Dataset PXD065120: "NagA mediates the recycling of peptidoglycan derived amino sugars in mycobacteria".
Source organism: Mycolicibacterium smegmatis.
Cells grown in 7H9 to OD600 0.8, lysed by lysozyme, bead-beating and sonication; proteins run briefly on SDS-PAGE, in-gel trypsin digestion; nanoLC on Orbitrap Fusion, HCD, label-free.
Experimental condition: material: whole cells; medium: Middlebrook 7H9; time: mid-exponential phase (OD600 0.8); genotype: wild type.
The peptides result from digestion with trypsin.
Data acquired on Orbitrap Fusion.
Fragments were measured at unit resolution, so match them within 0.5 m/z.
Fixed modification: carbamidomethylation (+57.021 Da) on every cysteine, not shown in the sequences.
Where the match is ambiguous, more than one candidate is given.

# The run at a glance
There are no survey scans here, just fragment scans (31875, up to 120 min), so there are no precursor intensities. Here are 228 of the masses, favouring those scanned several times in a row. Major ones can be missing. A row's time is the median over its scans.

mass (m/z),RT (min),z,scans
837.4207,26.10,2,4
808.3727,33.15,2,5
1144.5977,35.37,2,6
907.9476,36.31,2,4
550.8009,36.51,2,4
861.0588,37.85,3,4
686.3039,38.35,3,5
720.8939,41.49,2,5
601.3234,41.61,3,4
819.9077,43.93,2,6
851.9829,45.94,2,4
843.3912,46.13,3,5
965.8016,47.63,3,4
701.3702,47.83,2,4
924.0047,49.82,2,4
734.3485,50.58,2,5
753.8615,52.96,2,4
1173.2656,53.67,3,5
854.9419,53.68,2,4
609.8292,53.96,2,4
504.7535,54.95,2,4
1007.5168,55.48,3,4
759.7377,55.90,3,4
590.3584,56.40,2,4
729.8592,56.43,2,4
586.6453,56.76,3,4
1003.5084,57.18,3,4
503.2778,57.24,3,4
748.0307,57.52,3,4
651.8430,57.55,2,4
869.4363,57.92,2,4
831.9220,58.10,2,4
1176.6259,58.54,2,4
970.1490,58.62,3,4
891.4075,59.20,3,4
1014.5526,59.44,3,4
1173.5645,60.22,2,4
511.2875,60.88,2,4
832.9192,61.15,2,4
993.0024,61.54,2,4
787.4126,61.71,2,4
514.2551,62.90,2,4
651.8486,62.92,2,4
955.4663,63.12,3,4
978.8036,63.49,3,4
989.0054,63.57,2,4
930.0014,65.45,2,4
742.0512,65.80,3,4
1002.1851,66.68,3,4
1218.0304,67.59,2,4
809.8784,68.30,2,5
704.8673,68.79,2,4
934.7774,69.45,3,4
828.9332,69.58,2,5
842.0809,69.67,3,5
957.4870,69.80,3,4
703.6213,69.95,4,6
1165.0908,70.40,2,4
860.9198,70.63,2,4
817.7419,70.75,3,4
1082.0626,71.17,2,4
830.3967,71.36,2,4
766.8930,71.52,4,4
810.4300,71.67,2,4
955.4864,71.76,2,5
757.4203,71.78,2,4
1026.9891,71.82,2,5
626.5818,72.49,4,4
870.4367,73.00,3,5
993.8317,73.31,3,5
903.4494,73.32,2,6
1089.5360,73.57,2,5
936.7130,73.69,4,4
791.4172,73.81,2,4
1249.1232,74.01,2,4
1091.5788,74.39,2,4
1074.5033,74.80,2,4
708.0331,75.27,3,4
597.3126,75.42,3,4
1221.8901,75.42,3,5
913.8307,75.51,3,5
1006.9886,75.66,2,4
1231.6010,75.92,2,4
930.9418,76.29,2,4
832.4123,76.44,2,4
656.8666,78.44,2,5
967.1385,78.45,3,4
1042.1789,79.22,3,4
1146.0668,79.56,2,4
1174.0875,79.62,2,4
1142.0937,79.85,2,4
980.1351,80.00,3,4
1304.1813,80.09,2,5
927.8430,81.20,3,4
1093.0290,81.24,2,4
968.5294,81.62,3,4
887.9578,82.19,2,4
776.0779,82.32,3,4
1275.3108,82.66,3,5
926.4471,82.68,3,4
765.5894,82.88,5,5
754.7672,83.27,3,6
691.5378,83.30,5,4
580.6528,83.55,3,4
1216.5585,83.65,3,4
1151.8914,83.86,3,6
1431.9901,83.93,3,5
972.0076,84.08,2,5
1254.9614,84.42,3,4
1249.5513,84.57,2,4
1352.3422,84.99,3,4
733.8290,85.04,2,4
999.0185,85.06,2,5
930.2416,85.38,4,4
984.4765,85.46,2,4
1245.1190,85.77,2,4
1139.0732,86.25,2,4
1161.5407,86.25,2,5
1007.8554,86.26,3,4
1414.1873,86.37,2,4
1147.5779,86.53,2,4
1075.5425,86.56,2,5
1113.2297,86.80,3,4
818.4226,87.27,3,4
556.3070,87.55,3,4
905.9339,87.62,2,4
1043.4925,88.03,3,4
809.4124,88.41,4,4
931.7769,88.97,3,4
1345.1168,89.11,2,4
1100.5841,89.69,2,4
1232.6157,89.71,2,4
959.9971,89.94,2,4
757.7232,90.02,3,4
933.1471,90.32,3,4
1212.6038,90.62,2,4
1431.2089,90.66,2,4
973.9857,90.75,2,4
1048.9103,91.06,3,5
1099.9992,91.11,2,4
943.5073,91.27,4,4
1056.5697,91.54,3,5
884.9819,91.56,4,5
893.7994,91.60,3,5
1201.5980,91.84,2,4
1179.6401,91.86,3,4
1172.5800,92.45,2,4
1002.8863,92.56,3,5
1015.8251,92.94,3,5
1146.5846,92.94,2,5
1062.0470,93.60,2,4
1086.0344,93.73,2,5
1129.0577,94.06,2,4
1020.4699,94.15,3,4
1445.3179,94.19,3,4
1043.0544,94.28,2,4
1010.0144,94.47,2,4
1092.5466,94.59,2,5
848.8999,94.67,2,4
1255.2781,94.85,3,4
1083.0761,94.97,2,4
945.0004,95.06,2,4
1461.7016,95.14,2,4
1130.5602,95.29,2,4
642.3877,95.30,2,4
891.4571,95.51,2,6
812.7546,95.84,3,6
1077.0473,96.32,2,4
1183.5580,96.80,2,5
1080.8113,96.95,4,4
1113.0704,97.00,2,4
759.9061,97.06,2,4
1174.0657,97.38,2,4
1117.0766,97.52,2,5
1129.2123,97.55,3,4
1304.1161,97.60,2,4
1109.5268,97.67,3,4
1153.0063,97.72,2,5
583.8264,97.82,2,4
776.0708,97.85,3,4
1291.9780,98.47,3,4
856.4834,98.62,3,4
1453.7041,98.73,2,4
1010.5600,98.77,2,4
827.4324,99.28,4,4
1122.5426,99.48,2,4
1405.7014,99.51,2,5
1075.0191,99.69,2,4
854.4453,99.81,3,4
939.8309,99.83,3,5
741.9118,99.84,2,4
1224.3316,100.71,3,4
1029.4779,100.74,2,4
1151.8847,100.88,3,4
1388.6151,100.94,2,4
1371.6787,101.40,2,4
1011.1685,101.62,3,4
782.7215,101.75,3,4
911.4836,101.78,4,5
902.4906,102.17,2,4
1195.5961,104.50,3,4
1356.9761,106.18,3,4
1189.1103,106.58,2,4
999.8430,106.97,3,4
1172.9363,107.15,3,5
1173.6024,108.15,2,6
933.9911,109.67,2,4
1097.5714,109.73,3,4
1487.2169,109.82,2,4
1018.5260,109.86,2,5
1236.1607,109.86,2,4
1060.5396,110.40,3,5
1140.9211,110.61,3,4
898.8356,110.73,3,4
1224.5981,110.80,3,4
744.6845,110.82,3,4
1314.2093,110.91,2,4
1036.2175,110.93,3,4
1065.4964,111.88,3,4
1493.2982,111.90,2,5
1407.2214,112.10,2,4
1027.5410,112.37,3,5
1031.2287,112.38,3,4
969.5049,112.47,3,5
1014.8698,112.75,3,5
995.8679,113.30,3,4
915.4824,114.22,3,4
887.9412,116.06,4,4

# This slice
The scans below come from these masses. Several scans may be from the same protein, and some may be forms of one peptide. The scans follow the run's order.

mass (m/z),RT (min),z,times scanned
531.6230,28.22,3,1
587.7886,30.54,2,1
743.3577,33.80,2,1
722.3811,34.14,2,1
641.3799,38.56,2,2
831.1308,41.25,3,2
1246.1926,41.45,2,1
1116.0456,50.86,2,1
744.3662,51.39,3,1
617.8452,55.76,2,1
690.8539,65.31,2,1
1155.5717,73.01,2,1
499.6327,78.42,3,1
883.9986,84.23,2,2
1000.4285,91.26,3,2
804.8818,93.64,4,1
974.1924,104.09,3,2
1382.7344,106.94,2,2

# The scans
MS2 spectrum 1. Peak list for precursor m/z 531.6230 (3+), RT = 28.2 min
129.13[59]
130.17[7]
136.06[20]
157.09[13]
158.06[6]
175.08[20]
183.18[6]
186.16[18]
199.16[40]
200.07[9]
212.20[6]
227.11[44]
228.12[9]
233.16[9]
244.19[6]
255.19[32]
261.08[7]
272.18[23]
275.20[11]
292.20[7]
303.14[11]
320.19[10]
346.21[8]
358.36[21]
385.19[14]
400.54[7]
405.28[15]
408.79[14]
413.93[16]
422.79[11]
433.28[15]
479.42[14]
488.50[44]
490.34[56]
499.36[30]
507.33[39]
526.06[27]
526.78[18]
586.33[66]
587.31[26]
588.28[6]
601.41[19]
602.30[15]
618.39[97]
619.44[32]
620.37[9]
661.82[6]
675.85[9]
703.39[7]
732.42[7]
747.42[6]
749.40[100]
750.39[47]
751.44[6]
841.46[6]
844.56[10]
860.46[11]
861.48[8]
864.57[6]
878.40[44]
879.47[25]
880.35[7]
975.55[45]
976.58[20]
What it could be:
* RYIGKPEYSNLPR (0.99)
Source protein: assimilatory sulfite reductase (ferredoxin) (MSMEI_4414, I7FQ98)
Annotation: 175.08 (y1), 272.18 (y2), 385.19 (y3), 499.36 (y4), 586.33 (y5), 749.40 (y6), 878.40 (y7), 975.55 (y8), 488.50 (y8^2), 320.19 (b2), 433.28 (b3), 490.34 (b4), 618.39 (b5), 358.36 (b6^2), 844.56 (b7), 422.79 (b7^2), 661.82 (b11^2), 157.09 (y1-H2O), 255.19 (y2-NH3), 732.42 (y6-NH3), 860.46 (y7-H2O), 479.42 (y8-H2O^2), 303.14 (b2-NH3), 601.41 (b5-NH3), 413.93 (b7-H2O^2), 129.13 (a1), 292.20 (a2), 405.28 (a3), 136.06 (Y immonium), 587.31 (y5 iso1), 619.44 (b5 iso1), 750.39 (y6 iso1), 861.48 (y7-H2O iso1), 879.47 (y7 iso1), 976.58 (y8 iso1)

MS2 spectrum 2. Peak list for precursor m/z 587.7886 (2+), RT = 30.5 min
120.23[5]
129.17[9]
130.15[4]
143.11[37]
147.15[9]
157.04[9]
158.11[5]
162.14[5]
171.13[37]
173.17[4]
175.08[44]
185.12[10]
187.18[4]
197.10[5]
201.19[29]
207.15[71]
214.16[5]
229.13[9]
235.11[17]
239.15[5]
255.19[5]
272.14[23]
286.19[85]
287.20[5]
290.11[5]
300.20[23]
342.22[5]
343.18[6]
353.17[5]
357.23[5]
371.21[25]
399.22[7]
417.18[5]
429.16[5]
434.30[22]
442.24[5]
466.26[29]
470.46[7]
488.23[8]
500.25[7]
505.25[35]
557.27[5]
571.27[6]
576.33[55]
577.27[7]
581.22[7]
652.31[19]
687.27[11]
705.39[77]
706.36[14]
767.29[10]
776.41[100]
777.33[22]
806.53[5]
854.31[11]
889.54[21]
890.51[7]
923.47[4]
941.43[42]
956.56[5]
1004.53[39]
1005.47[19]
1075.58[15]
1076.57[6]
What it could be:
* VADLAEAAGSDR (0.99)
Source protein: assimilatory sulfite reductase (ferredoxin) (MSMEI_4414, I7FQ98)
Annotation: 175.08 (y1), 290.11 (y2), 434.30 (y4), 505.25 (y5), 576.33 (y6), 705.39 (y7), 353.17 (y7^2), 776.41 (y8), 889.54 (y9), 1004.53 (y10), 1075.58 (y11), 171.13 (b2), 286.19 (b3), 399.22 (b4), 470.46 (b5), 272.14 (y2-H2O), 417.18 (y4-NH3), 488.23 (y5-NH3), 687.27 (y7-H2O), 652.31 (b7-H2O), 143.11 (a2), 371.21 (a4), 442.24 (a5), 577.27 (y6 iso1), 706.36 (y7 iso1), 777.33 (y8 iso1), 890.51 (y9 iso1), 1005.47 (y10 iso1), 1076.57 (y11 iso1)

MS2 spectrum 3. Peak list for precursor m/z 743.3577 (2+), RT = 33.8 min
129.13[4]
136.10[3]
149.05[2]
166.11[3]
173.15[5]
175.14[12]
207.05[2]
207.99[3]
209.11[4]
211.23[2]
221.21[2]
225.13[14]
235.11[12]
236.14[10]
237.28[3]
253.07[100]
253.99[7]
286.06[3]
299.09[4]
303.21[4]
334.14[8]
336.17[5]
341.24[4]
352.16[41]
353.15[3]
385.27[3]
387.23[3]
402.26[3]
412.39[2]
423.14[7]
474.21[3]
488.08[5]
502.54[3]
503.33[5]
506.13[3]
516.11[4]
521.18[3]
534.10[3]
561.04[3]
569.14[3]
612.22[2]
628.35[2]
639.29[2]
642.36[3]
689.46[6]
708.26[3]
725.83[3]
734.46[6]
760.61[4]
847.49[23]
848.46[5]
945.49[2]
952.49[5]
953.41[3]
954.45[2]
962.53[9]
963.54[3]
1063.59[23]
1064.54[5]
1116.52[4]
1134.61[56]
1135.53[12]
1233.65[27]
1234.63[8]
What it could be:
* DHVATDSAWTVQR (0.99)
Source protein: amidase (MSMEG_3505, A0QY21)
Annotation: 175.14 (y1), 303.21 (y2), 402.26 (y3), 503.33 (y4), 689.46 (y5), 847.49 (y7), 962.53 (y8), 1063.59 (y9), 1134.61 (y10), 1233.65 (y11), 253.07 (b2), 352.16 (b3), 423.14 (b4), 639.29 (b6), 385.27 (y3-NH3), 945.49 (y8-NH3), 1116.52 (y10-H2O), 235.11 (b2-H2O), 334.14 (b3-H2O), 708.26 (b7-H2O), 225.13 (a2), 734.46 (prec-H2O^2), 353.15 (b3 iso1), 848.46 (y7 iso1), 963.54 (y8 iso1), 1064.54 (y9 iso1), 1135.53 (y10 iso1), 1234.63 (y11 iso1)

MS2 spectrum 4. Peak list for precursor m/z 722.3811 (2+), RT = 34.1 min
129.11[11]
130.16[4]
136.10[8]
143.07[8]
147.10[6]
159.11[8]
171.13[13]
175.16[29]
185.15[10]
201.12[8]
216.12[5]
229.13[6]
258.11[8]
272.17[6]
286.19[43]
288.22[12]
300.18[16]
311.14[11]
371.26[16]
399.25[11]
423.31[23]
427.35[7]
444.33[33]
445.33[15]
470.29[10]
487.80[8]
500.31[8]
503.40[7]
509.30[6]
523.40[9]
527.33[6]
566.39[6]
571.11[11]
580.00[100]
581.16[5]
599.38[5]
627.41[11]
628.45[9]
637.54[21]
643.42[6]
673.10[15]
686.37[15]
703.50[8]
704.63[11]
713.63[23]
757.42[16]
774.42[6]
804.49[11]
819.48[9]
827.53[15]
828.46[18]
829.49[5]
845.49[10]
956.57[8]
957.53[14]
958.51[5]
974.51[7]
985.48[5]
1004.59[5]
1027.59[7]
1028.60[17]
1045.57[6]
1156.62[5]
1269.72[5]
Against scan 2, this peptide measures about 269.18 Da heavier. The peaks in common include that scan's b2, b3, b4, b5 and y1. Shifted by that mass, divided by the ion's charge: that scan's y4 to 703.50 (y6 here), y5 to 774.42 (y7 here), y6 to 845.49 (y8 here), y7 to 974.51 (y9 here), y7^2 to 487.80 (y9^2 here).
What it could be:
* VADLAEAAGSDRIR (0.99)
Source protein: assimilatory sulfite reductase (ferredoxin) (MSMEI_4414, I7FQ98)
Annotation: 175.16 (y1), 288.22 (y2), 444.33 (y3), 703.50 (y6), 774.42 (y7), 845.49 (y8), 423.31 (y8^2), 974.51 (y9), 487.80 (y9^2), 1045.57 (y10), 523.40 (y10^2), 580.00 (y11^2), 637.54 (y12^2), 673.10 (y13^2), 171.13 (b2), 286.19 (b3), 399.25 (b4), 470.29 (b5), 599.38 (b6), 1156.62 (b12), 1269.72 (b13), 427.35 (y3-NH3), 686.37 (y6-NH3), 757.42 (y7-NH3), 827.53 (y8-H2O), 828.46 (y8-NH3), 956.57 (y9-H2O), 957.53 (y9-NH3), 1027.59 (y10-H2O), 1028.60 (y10-NH3), 143.07 (a2), 258.11 (a3), 371.26 (a4), 713.63 (prec-H2O^2), 829.49 (y8-NH3 iso1), 958.51 (y9-NH3 iso1)

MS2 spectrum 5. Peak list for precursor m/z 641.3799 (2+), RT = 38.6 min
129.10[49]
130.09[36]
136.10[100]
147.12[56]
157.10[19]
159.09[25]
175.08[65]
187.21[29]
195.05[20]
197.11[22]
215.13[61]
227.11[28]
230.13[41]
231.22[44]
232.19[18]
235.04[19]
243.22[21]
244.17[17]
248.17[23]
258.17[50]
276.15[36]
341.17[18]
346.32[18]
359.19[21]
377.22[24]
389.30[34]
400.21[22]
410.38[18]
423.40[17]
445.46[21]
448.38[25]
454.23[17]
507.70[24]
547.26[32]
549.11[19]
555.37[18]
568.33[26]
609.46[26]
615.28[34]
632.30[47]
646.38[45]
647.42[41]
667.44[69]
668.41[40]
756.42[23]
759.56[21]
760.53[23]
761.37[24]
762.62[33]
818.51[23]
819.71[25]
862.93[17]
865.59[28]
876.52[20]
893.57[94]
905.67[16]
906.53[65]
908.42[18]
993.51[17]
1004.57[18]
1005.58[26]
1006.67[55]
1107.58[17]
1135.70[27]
What it could be:
* RAQVLVPELEK (0.99)
Source protein: assimilatory sulfite reductase (ferredoxin) (MSMEI_4414, I7FQ98)
Annotation: 147.12 (y1), 276.15 (y2), 389.30 (y3), 615.28 (y5), 568.33 (b5), 667.44 (b6), 893.57 (b8), 1006.67 (b9), 1135.70 (b10), 258.17 (y2-H2O), 876.52 (b8-NH3), 129.10 (a1), 632.30 (prec-H2O^2), 668.41 (b6 iso1)

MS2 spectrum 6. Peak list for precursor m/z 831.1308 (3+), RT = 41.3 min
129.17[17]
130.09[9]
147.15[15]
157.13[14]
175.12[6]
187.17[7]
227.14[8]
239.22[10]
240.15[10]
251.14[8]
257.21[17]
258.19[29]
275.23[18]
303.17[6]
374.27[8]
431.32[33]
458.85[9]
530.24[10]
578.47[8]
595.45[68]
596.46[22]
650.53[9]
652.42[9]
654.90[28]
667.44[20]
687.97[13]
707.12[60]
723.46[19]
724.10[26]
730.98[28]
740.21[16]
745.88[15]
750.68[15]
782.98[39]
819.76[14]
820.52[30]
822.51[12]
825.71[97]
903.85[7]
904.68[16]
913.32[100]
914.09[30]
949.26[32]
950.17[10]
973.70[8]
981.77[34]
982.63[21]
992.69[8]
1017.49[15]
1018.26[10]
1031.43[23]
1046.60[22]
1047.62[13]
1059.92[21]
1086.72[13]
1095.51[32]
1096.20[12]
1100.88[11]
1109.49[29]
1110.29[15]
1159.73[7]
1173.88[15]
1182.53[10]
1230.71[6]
What it could be:
* RPLIDGPAPEPVTRPIDHVGVQK (0.99)
Source protein: assimilatory sulfite reductase (ferredoxin) (MSMEI_4414, I7FQ98)
Annotation: 147.15 (y1), 275.23 (y2), 374.27 (y3), 431.32 (y4), 530.24 (y5), 667.44 (y6), 992.69 (y9), 723.46 (y13^2), 949.26 (y18^2), 595.45 (b5), 652.42 (b6), 820.52 (b8), 1046.60 (b10), 750.68 (b14^2), 913.32 (b17^2), 981.77 (b18^2), 654.90 (b18^3), 1031.43 (b19^2), 687.97 (b19^3), 1059.92 (b20^2), 707.12 (b20^3), 1109.49 (b21^2), 257.21 (y2-H2O), 258.19 (y2-NH3), 578.47 (b5-NH3), 129.17 (a1 or y1-H2O), 596.46 (b5 iso1), 1047.62 (b10 iso1)

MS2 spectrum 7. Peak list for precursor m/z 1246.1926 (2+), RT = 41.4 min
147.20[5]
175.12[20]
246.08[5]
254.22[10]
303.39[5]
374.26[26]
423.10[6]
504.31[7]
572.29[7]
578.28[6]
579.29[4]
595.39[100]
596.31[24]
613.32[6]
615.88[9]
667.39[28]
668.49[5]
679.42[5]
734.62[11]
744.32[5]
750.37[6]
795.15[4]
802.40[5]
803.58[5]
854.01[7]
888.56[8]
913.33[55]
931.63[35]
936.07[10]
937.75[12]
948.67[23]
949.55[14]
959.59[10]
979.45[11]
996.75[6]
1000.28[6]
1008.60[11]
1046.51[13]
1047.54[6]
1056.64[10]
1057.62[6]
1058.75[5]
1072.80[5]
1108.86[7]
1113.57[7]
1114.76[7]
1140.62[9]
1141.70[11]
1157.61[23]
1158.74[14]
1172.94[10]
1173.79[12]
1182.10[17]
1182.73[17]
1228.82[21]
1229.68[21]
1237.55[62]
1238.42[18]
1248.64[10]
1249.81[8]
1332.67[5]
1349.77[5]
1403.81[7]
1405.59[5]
Same neutral mass as scan 6, at another charge and at about the same time. Shared peaks include scan 6's b5, b10, b17^2, y1, y3 and y6.
What it could be:
* RPLIDGPAPEPVTRPIDHVGVQK (0.90)
Source protein: assimilatory sulfite reductase (ferredoxin) (MSMEI_4414, I7FQ98)
Annotation: 147.20 (y1), 374.26 (y3), 667.39 (y6), 254.22 (b2), 595.39 (b5), 1046.51 (b10), 913.33 (b17^2), 578.28 (b5-NH3), 802.40 (b8-H2O), 803.58 (b8-NH3), 1237.55 (prec-H2O^2), 596.31 (b5 iso1), 668.49 (y6 iso1), 1047.54 (b10 iso1)

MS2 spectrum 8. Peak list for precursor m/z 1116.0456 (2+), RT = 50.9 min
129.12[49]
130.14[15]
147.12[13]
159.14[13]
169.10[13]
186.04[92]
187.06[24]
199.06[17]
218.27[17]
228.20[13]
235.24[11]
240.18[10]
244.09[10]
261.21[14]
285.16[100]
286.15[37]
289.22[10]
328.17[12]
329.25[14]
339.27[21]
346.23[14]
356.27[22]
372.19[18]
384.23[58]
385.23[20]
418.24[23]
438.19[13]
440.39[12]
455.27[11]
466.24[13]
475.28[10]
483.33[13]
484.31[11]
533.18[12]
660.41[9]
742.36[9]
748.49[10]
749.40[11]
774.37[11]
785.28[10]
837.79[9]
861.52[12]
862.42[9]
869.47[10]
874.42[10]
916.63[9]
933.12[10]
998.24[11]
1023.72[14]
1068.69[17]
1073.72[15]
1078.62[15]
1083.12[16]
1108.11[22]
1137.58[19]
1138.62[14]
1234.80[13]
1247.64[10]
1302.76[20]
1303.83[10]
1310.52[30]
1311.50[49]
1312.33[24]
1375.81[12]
What it could be:
* GEGQWALGYREPLNANEQAK (0.99)
Source protein: assimilatory sulfite reductase (ferredoxin) (MSMEI_4414, I7FQ98)
Annotation: 147.12 (y1), 218.27 (y2), 346.23 (y3), 475.28 (y4), 660.41 (y6), 774.37 (y7), 837.79 (y15^2), 244.09 (b3), 372.19 (b4), 742.36 (b7), 1247.64 (b11), 129.12 (y1-H2O), 328.17 (y3-H2O), 329.25 (y3-NH3), 869.47 (y8-H2O), 169.10 (b2-H2O)

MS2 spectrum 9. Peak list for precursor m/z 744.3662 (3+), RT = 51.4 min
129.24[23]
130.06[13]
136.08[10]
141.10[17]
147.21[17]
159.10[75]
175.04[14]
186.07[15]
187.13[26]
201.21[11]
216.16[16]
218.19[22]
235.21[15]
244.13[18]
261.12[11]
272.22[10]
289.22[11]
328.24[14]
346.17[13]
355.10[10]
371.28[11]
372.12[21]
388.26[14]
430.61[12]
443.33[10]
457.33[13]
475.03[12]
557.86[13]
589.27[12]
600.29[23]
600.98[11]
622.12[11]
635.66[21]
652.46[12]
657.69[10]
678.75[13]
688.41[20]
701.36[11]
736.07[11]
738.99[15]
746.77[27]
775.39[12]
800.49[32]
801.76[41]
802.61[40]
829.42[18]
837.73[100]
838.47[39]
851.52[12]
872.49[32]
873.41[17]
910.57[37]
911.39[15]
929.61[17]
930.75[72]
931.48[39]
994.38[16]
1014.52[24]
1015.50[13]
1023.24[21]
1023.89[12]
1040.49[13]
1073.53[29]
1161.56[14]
The same neutral mass as scan 8, in a different charge state. Shared peaks include scan 8's b3, b4, y1, y2, y3 and y15^2.
What it could be:
* GEGQWALGYREPLNANEQAK (0.99)
Source protein: assimilatory sulfite reductase (ferredoxin) (MSMEI_4414, I7FQ98)
Annotation: 147.21 (y1), 218.19 (y2), 346.17 (y3), 589.27 (y5), 635.66 (y11^2), 801.76 (y14^2), 837.73 (y15^2), 930.75 (y16^2), 1023.24 (y18^2), 187.13 (b2), 244.13 (b3), 372.12 (b4), 328.24 (y3-H2O), 216.16 (a3), 136.08 (Y immonium), 159.10 (W immonium)

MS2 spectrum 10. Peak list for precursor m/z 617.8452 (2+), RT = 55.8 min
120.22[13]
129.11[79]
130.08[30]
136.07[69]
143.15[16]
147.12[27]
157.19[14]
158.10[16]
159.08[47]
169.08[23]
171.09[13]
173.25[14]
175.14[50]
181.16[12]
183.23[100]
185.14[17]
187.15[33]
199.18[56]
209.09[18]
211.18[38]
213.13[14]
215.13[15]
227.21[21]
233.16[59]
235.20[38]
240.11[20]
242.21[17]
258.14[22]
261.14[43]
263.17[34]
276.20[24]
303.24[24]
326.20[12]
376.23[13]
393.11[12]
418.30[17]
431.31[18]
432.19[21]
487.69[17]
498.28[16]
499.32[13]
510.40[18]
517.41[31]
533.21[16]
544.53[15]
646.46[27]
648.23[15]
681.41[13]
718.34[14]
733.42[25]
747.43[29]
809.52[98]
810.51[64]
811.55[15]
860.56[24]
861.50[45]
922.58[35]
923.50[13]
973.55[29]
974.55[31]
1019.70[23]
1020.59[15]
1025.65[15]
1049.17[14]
What it could be:
* FLIKDWGVEK (0.99)
Source protein: assimilatory sulfite reductase (ferredoxin) (MSMEI_4414, I7FQ98)
Annotation: 147.12 (y1), 276.20 (y2), 432.19 (y4), 733.42 (y6), 861.50 (y7), 974.55 (y8), 544.53 (y9^2), 261.14 (b2), 860.56 (b7), 129.11 (y1-H2O), 258.14 (y2-H2O), 233.16 (a2), 159.08 (W immonium)

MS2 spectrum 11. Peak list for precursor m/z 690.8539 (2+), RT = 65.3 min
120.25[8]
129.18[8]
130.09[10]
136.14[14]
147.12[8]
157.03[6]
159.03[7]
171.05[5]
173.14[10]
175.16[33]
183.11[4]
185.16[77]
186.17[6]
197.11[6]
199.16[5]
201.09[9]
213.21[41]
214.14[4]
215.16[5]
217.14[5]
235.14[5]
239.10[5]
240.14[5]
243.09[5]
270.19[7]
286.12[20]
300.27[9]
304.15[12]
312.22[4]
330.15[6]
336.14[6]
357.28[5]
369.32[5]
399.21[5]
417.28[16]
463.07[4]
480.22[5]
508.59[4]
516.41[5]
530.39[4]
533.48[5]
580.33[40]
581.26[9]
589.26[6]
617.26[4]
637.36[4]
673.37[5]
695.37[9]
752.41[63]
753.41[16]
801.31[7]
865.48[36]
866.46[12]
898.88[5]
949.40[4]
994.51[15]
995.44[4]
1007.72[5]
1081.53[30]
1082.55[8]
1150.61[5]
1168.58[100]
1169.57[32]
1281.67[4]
What it could be:
* VLSSELGDYIER (0.99)
Source protein: assimilatory sulfite reductase (ferredoxin) (MSMEI_4414, I7FQ98)
Annotation: 175.16 (y1), 304.15 (y2), 417.28 (y3), 580.33 (y4), 695.37 (y5), 752.41 (y6), 865.48 (y7), 994.51 (y8), 1081.53 (y9), 1168.58 (y10), 1281.67 (y11), 213.21 (b2), 300.27 (b3), 516.41 (b5), 801.31 (b8), 286.12 (y2-H2O), 399.21 (y3-H2O), 1150.61 (y10-H2O), 369.32 (b4-H2O), 185.16 (a2), 136.14 (Y immonium), 581.26 (y4 iso1), 753.41 (y6 iso1), 866.46 (y7 iso1), 995.44 (y8 iso1), 1082.55 (y9 iso1), 1169.57 (y10 iso1)

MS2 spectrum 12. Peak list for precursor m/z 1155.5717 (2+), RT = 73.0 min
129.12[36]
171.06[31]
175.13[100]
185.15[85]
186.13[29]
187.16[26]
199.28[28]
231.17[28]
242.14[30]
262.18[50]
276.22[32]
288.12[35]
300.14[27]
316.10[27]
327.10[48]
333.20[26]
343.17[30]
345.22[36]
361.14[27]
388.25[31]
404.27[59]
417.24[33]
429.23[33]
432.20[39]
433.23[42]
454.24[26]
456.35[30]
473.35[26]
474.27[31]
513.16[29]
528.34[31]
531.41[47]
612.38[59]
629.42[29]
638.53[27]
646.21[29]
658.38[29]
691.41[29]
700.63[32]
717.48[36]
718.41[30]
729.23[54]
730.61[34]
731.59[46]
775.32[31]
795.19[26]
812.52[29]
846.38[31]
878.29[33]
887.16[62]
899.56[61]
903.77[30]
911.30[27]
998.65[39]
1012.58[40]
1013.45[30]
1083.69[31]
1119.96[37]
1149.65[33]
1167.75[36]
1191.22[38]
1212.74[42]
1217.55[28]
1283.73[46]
What it could be:
* EGFTTTGVAYAEAISTVHAQTR (0.99)
Source protein: amidase (MSMEG_3505, A0QY21)
Annotation: 175.13 (y1), 276.22 (y2), 404.27 (y3), 612.38 (y5), 812.52 (y7), 899.56 (y8), 1012.58 (y9), 1083.69 (y10), 1212.74 (y11), 1283.73 (y12), 187.16 (b2), 316.10 (b3-H2O), 417.24 (b4-H2O), 775.32 (b8-H2O), 846.38 (b9-H2O), 1013.45 (y9 iso1)

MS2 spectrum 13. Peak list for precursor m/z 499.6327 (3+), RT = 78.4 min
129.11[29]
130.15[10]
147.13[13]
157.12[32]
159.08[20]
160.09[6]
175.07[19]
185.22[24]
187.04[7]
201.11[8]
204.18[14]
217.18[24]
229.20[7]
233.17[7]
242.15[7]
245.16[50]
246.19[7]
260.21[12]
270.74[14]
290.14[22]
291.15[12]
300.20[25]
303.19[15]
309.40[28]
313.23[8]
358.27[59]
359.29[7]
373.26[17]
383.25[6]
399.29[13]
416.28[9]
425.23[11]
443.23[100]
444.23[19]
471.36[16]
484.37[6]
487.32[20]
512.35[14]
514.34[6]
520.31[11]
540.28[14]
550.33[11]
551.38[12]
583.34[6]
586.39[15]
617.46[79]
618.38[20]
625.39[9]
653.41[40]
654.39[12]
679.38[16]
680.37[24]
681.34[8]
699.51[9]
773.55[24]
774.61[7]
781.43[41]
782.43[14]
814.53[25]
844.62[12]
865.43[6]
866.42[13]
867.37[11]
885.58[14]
What it could be:
* KGEAGPLAGVPFLLK (0.99)
Source protein: amidase (MSMEG_3505, A0QY21)
Annotation: 147.13 (y1), 260.21 (y2), 373.26 (y3), 520.31 (y4), 617.46 (y5), 309.40 (y5^2), 773.55 (y7), 844.62 (y8), 443.23 (b5), 540.28 (b6), 270.74 (b6^2), 653.41 (b7), 781.43 (b9), 129.11 (y1-H2O), 242.15 (y2-H2O), 699.51 (y6-NH3), 425.23 (b5-H2O), 358.27 (a4), 512.35 (a6), 444.23 (b5 iso1), 618.38 (y5 iso1), 654.39 (b7 iso1), 774.61 (y7 iso1), 782.43 (b9 iso1)

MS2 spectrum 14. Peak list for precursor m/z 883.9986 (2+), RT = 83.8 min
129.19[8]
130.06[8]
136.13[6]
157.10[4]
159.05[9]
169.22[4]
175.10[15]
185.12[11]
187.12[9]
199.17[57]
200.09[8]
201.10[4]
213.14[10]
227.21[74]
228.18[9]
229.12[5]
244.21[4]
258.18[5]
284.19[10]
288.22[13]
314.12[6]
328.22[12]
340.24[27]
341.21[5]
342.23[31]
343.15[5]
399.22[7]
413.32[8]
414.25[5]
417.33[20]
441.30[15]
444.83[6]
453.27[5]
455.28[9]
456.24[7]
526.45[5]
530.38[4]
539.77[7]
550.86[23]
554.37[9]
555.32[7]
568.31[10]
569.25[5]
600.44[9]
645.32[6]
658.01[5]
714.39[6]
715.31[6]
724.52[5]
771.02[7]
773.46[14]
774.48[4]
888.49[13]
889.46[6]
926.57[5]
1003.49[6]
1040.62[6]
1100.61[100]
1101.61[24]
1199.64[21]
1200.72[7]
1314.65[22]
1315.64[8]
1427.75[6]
What it could be:
* LIILDVPDDKIDELR (0.99)
Source protein: assimilatory sulfite reductase (ferredoxin) (MSMEI_4414, I7FQ98)
Annotation: 175.10 (y1), 288.22 (y2), 417.33 (y3), 645.32 (y5), 773.46 (y6), 888.49 (y7), 444.83 (y7^2), 1003.49 (y8), 1100.61 (y9), 550.86 (y9^2), 1199.64 (y10), 600.44 (y10^2), 1314.65 (y11), 658.01 (y11^2), 1427.75 (y12), 714.39 (y12^2), 771.02 (y13^2), 227.21 (b2), 340.24 (b3), 453.27 (b4), 568.31 (b5), 157.10 (y1-H2O), 399.22 (y3-H2O), 199.17 (a2), 569.25 (b5 iso1), 774.48 (y6 iso1), 889.46 (y7 iso1), 1101.61 (y9 iso1), 1200.72 (y10 iso1), 1315.64 (y11 iso1)

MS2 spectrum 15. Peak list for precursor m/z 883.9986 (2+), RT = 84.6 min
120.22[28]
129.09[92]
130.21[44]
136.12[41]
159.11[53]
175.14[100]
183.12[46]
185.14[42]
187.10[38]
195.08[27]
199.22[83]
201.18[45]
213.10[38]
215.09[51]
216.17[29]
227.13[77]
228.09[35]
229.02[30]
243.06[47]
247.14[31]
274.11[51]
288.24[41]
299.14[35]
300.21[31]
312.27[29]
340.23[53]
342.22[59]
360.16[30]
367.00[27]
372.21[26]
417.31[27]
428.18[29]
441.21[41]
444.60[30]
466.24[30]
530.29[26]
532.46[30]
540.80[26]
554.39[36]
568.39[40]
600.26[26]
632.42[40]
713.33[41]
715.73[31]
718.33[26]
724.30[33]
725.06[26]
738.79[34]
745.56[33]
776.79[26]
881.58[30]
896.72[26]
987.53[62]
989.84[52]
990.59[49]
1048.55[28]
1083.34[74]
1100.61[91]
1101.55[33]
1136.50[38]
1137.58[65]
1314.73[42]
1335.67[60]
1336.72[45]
The same precursor as scan 14. Shared peaks include that scan's b3, b5, y1, y2, y3, y9, y10^2 and y11.
What it could be:
* LIILDVPDDKIDELR (0.99)
Source protein: assimilatory sulfite reductase (ferredoxin) (MSMEI_4414, I7FQ98)
Annotation: 175.14 (y1), 288.24 (y2), 417.31 (y3), 1100.61 (y9), 600.26 (y10^2), 1314.73 (y11), 227.13 (b2), 340.23 (b3), 568.39 (b5), 199.22 (a2), 312.27 (a3), 1101.55 (y9 iso1)

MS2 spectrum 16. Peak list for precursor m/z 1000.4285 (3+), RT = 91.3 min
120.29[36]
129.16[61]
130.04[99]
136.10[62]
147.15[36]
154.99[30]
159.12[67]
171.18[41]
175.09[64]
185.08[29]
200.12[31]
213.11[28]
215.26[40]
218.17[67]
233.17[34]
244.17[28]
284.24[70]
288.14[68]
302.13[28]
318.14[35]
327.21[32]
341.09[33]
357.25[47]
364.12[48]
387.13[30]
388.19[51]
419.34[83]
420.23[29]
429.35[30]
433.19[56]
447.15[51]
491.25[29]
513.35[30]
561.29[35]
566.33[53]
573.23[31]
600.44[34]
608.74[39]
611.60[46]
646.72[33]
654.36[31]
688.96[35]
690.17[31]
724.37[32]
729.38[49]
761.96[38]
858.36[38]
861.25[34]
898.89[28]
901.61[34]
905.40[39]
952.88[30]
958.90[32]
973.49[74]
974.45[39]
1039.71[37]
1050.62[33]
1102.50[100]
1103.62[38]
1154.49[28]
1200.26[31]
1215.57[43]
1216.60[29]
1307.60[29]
What it could be:
* KPGYDGTWTGDENTDM[Oxidation]LEDEYFMLR (0.99)
Source protein: assimilatory sulfite reductase (ferredoxin) (MSMEI_4414, I7FQ98)
Annotation: 175.09 (y1), 288.14 (y2), 419.34 (y3), 566.33 (y4), 729.38 (y5), 858.36 (y6), 973.49 (y7), 1102.50 (y8), 1215.57 (y9), 561.29 (b5), 905.40 (b8), 1307.60 (b12), 654.36 (b12^2), 761.96 (b14^2), 136.10 (Y immonium), 159.12 (W immonium), 420.23 (y3 iso1), 974.45 (y7 iso1), 1103.62 (y8 iso1), 1216.60 (y9 iso1)

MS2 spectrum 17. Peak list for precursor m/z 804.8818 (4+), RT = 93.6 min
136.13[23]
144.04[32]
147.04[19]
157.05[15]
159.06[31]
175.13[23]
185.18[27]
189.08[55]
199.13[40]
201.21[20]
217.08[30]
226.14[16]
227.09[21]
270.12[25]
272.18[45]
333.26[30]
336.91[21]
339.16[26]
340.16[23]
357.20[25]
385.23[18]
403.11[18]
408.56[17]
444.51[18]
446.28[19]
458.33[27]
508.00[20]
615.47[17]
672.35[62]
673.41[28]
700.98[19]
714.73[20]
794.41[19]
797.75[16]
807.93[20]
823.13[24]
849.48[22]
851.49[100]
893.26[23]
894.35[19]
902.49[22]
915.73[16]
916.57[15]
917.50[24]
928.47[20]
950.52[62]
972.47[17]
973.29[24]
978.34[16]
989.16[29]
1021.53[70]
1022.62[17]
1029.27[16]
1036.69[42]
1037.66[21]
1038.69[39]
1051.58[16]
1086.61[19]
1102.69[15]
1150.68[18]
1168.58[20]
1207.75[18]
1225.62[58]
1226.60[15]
What it could be:
* DTADISDRENVQYHWIQVENMPEIWK (0.99)
Source protein: assimilatory sulfite reductase (ferredoxin) (MSMEI_4414, I7FQ98)
Annotation: 147.04 (y1), 333.26 (y2), 446.28 (y3), 672.35 (y5), 336.91 (y5^2), 917.50 (y7), 700.98 (y16^3), 217.08 (b2), 403.11 (b4), 823.13 (b14^2), 972.47 (b16^2), 1036.69 (b17^2), 1150.68 (b19^2), 1207.75 (b20^2), 199.13 (b2-H2O), 270.12 (b3-H2O), 385.23 (b4-H2O), 189.08 (a2), 136.13 (Y immonium), 159.06 (W immonium), 673.41 (y5 iso1)

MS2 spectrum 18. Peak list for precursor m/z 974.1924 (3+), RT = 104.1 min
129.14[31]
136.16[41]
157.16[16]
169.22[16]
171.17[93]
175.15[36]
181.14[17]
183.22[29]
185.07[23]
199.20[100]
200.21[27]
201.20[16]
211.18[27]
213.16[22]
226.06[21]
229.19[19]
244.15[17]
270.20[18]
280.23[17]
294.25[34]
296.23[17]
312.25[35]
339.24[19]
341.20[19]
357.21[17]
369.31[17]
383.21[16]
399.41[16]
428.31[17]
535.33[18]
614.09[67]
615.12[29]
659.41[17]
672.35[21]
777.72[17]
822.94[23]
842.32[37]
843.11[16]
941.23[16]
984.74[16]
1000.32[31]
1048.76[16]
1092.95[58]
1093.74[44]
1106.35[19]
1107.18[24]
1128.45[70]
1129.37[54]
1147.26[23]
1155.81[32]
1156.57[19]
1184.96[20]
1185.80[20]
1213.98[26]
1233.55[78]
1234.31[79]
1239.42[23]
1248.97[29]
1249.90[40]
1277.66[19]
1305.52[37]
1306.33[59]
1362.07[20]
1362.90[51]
What it could be:
* VVLGSPLAGESLDEVIDGTPAIDEIVRR (0.90)
Source protein: assimilatory sulfite reductase (ferredoxin) (MSMEI_4414, I7FQ98)
Annotation: 175.15 (y1), 672.35 (y5), 614.09 (y11^2), 777.72 (y14^2), 842.32 (y15^2), 1092.95 (y20^2), 1128.45 (y21^2), 1184.96 (y22^2), 1233.55 (y23^2), 1305.52 (y25^2), 1362.07 (y26^2), 941.23 (y27^3), 199.20 (b2), 312.25 (b3), 369.31 (b4), 181.14 (b2-H2O), 294.25 (b3-H2O), 171.17 (a2), 341.20 (a4), 428.31 (a5)

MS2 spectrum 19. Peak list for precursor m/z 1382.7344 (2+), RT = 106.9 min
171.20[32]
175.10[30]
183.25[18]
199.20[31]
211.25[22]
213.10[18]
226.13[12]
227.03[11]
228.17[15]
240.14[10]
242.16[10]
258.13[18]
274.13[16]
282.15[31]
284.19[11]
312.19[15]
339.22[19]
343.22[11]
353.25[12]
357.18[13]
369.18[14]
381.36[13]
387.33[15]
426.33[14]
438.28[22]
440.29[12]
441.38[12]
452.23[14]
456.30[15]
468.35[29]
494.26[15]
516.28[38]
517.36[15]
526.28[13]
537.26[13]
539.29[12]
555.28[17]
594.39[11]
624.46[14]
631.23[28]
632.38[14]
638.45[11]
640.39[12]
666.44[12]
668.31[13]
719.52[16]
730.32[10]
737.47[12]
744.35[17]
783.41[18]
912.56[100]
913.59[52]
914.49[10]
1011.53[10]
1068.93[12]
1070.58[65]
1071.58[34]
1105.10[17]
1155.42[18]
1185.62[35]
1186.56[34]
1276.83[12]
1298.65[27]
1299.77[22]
Compared with scan 18, the neutral mass is about 156.10 Da lighter. Shared peaks include scan 18's b2, b3, b4 and y1. Moved by the same mass: scan 18's y5 to 516.28 (y4 here).
What it could be:
* VVLGSPLAGESLDEVIDGTPAIDEIVR (0.99)
Source protein: assimilatory sulfite reductase (ferredoxin) (MSMEI_4414, I7FQ98)
Annotation: 175.10 (y1), 274.13 (y2), 387.33 (y3), 516.28 (y4), 631.23 (y5), 744.35 (y6), 912.56 (y8), 1070.58 (y10), 1185.62 (y11), 1298.65 (y12), 199.20 (b2), 312.19 (b3), 369.18 (b4), 456.30 (b5), 666.44 (b7), 737.47 (b8), 438.28 (b5-H2O), 719.52 (b8-H2O), 171.20 (a2), 284.19 (a3), 638.45 (a7), 517.36 (y4 iso1), 632.38 (y5 iso1), 913.59 (y8 iso1), 1071.58 (y10 iso1), 1299.77 (y12 iso1)

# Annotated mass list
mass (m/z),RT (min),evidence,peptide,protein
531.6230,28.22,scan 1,RYIGKPEYSNLPR,assimilatory sulfite reductase (ferredoxin) (I7FQ98)
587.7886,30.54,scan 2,VADLAEAAGSDR,assimilatory sulfite reductase (ferredoxin) (I7FQ98)
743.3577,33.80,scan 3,DHVATDSAWTVQR,amidase (A0QY21)
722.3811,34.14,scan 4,VADLAEAAGSDRIR,assimilatory sulfite reductase (ferredoxin) (I7FQ98)
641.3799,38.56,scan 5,RAQVLVPELEK,assimilatory sulfite reductase (ferredoxin) (I7FQ98)
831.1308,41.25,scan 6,RPLIDGPAPEPVTRPIDHVGVQK,assimilatory sulfite reductase (ferredoxin) (I7FQ98)
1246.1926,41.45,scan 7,RPLIDGPAPEPVTRPIDHVGVQK,assimilatory sulfite reductase (ferredoxin) (I7FQ98)
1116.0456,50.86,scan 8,GEGQWALGYREPLNANEQAK,assimilatory sulfite reductase (ferredoxin) (I7FQ98)
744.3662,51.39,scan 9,GEGQWALGYREPLNANEQAK,assimilatory sulfite reductase (ferredoxin) (I7FQ98)
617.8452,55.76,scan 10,FLIKDWGVEK,assimilatory sulfite reductase (ferredoxin) (I7FQ98)
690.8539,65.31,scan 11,VLSSELGDYIER,assimilatory sulfite reductase (ferredoxin) (I7FQ98)
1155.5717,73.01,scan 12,EGFTTTGVAYAEAISTVHAQTR,amidase (A0QY21)
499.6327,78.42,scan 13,KGEAGPLAGVPFLLK,amidase (A0QY21)
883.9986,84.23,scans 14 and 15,LIILDVPDDKIDELR,assimilatory sulfite reductase (ferredoxin) (I7FQ98)
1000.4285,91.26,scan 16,KPGYDGTWTGDENTDM[Oxidation]LEDEYFMLR,assimilatory sulfite reductase (ferredoxin) (I7FQ98)
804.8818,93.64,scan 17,DTADISDRENVQYHWIQVENMPEIWK,assimilatory sulfite reductase (ferredoxin) (I7FQ98)
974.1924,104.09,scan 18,VVLGSPLAGESLDEVIDGTPAIDEIVRR,assimilatory sulfite reductase (ferredoxin) (I7FQ98)
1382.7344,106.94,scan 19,VVLGSPLAGESLDEVIDGTPAIDEIVR,assimilatory sulfite reductase (ferredoxin) (I7FQ98)

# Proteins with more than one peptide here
- Scans 1, 2, 4, 5, 6, 7, 8, 9, 10, 11, 14, 15, 16, 17, 18 and 19: 13 peptides of assimilatory sulfite reductase (ferredoxin) (MSMEI_4414, I7FQ98). These scans cover residues 26-45, 88-112, 138-163, 182-221, 308-317, 329-351, 376-389, 396-410, 448-458 and 530-541 of its 569 residues.
- Scans 3, 12 and 13: 3 peptides of amidase (MSMEG_3505, A0QY21). These scans cover residues 71-85, 105-117 and 358-379 of its 490 residues.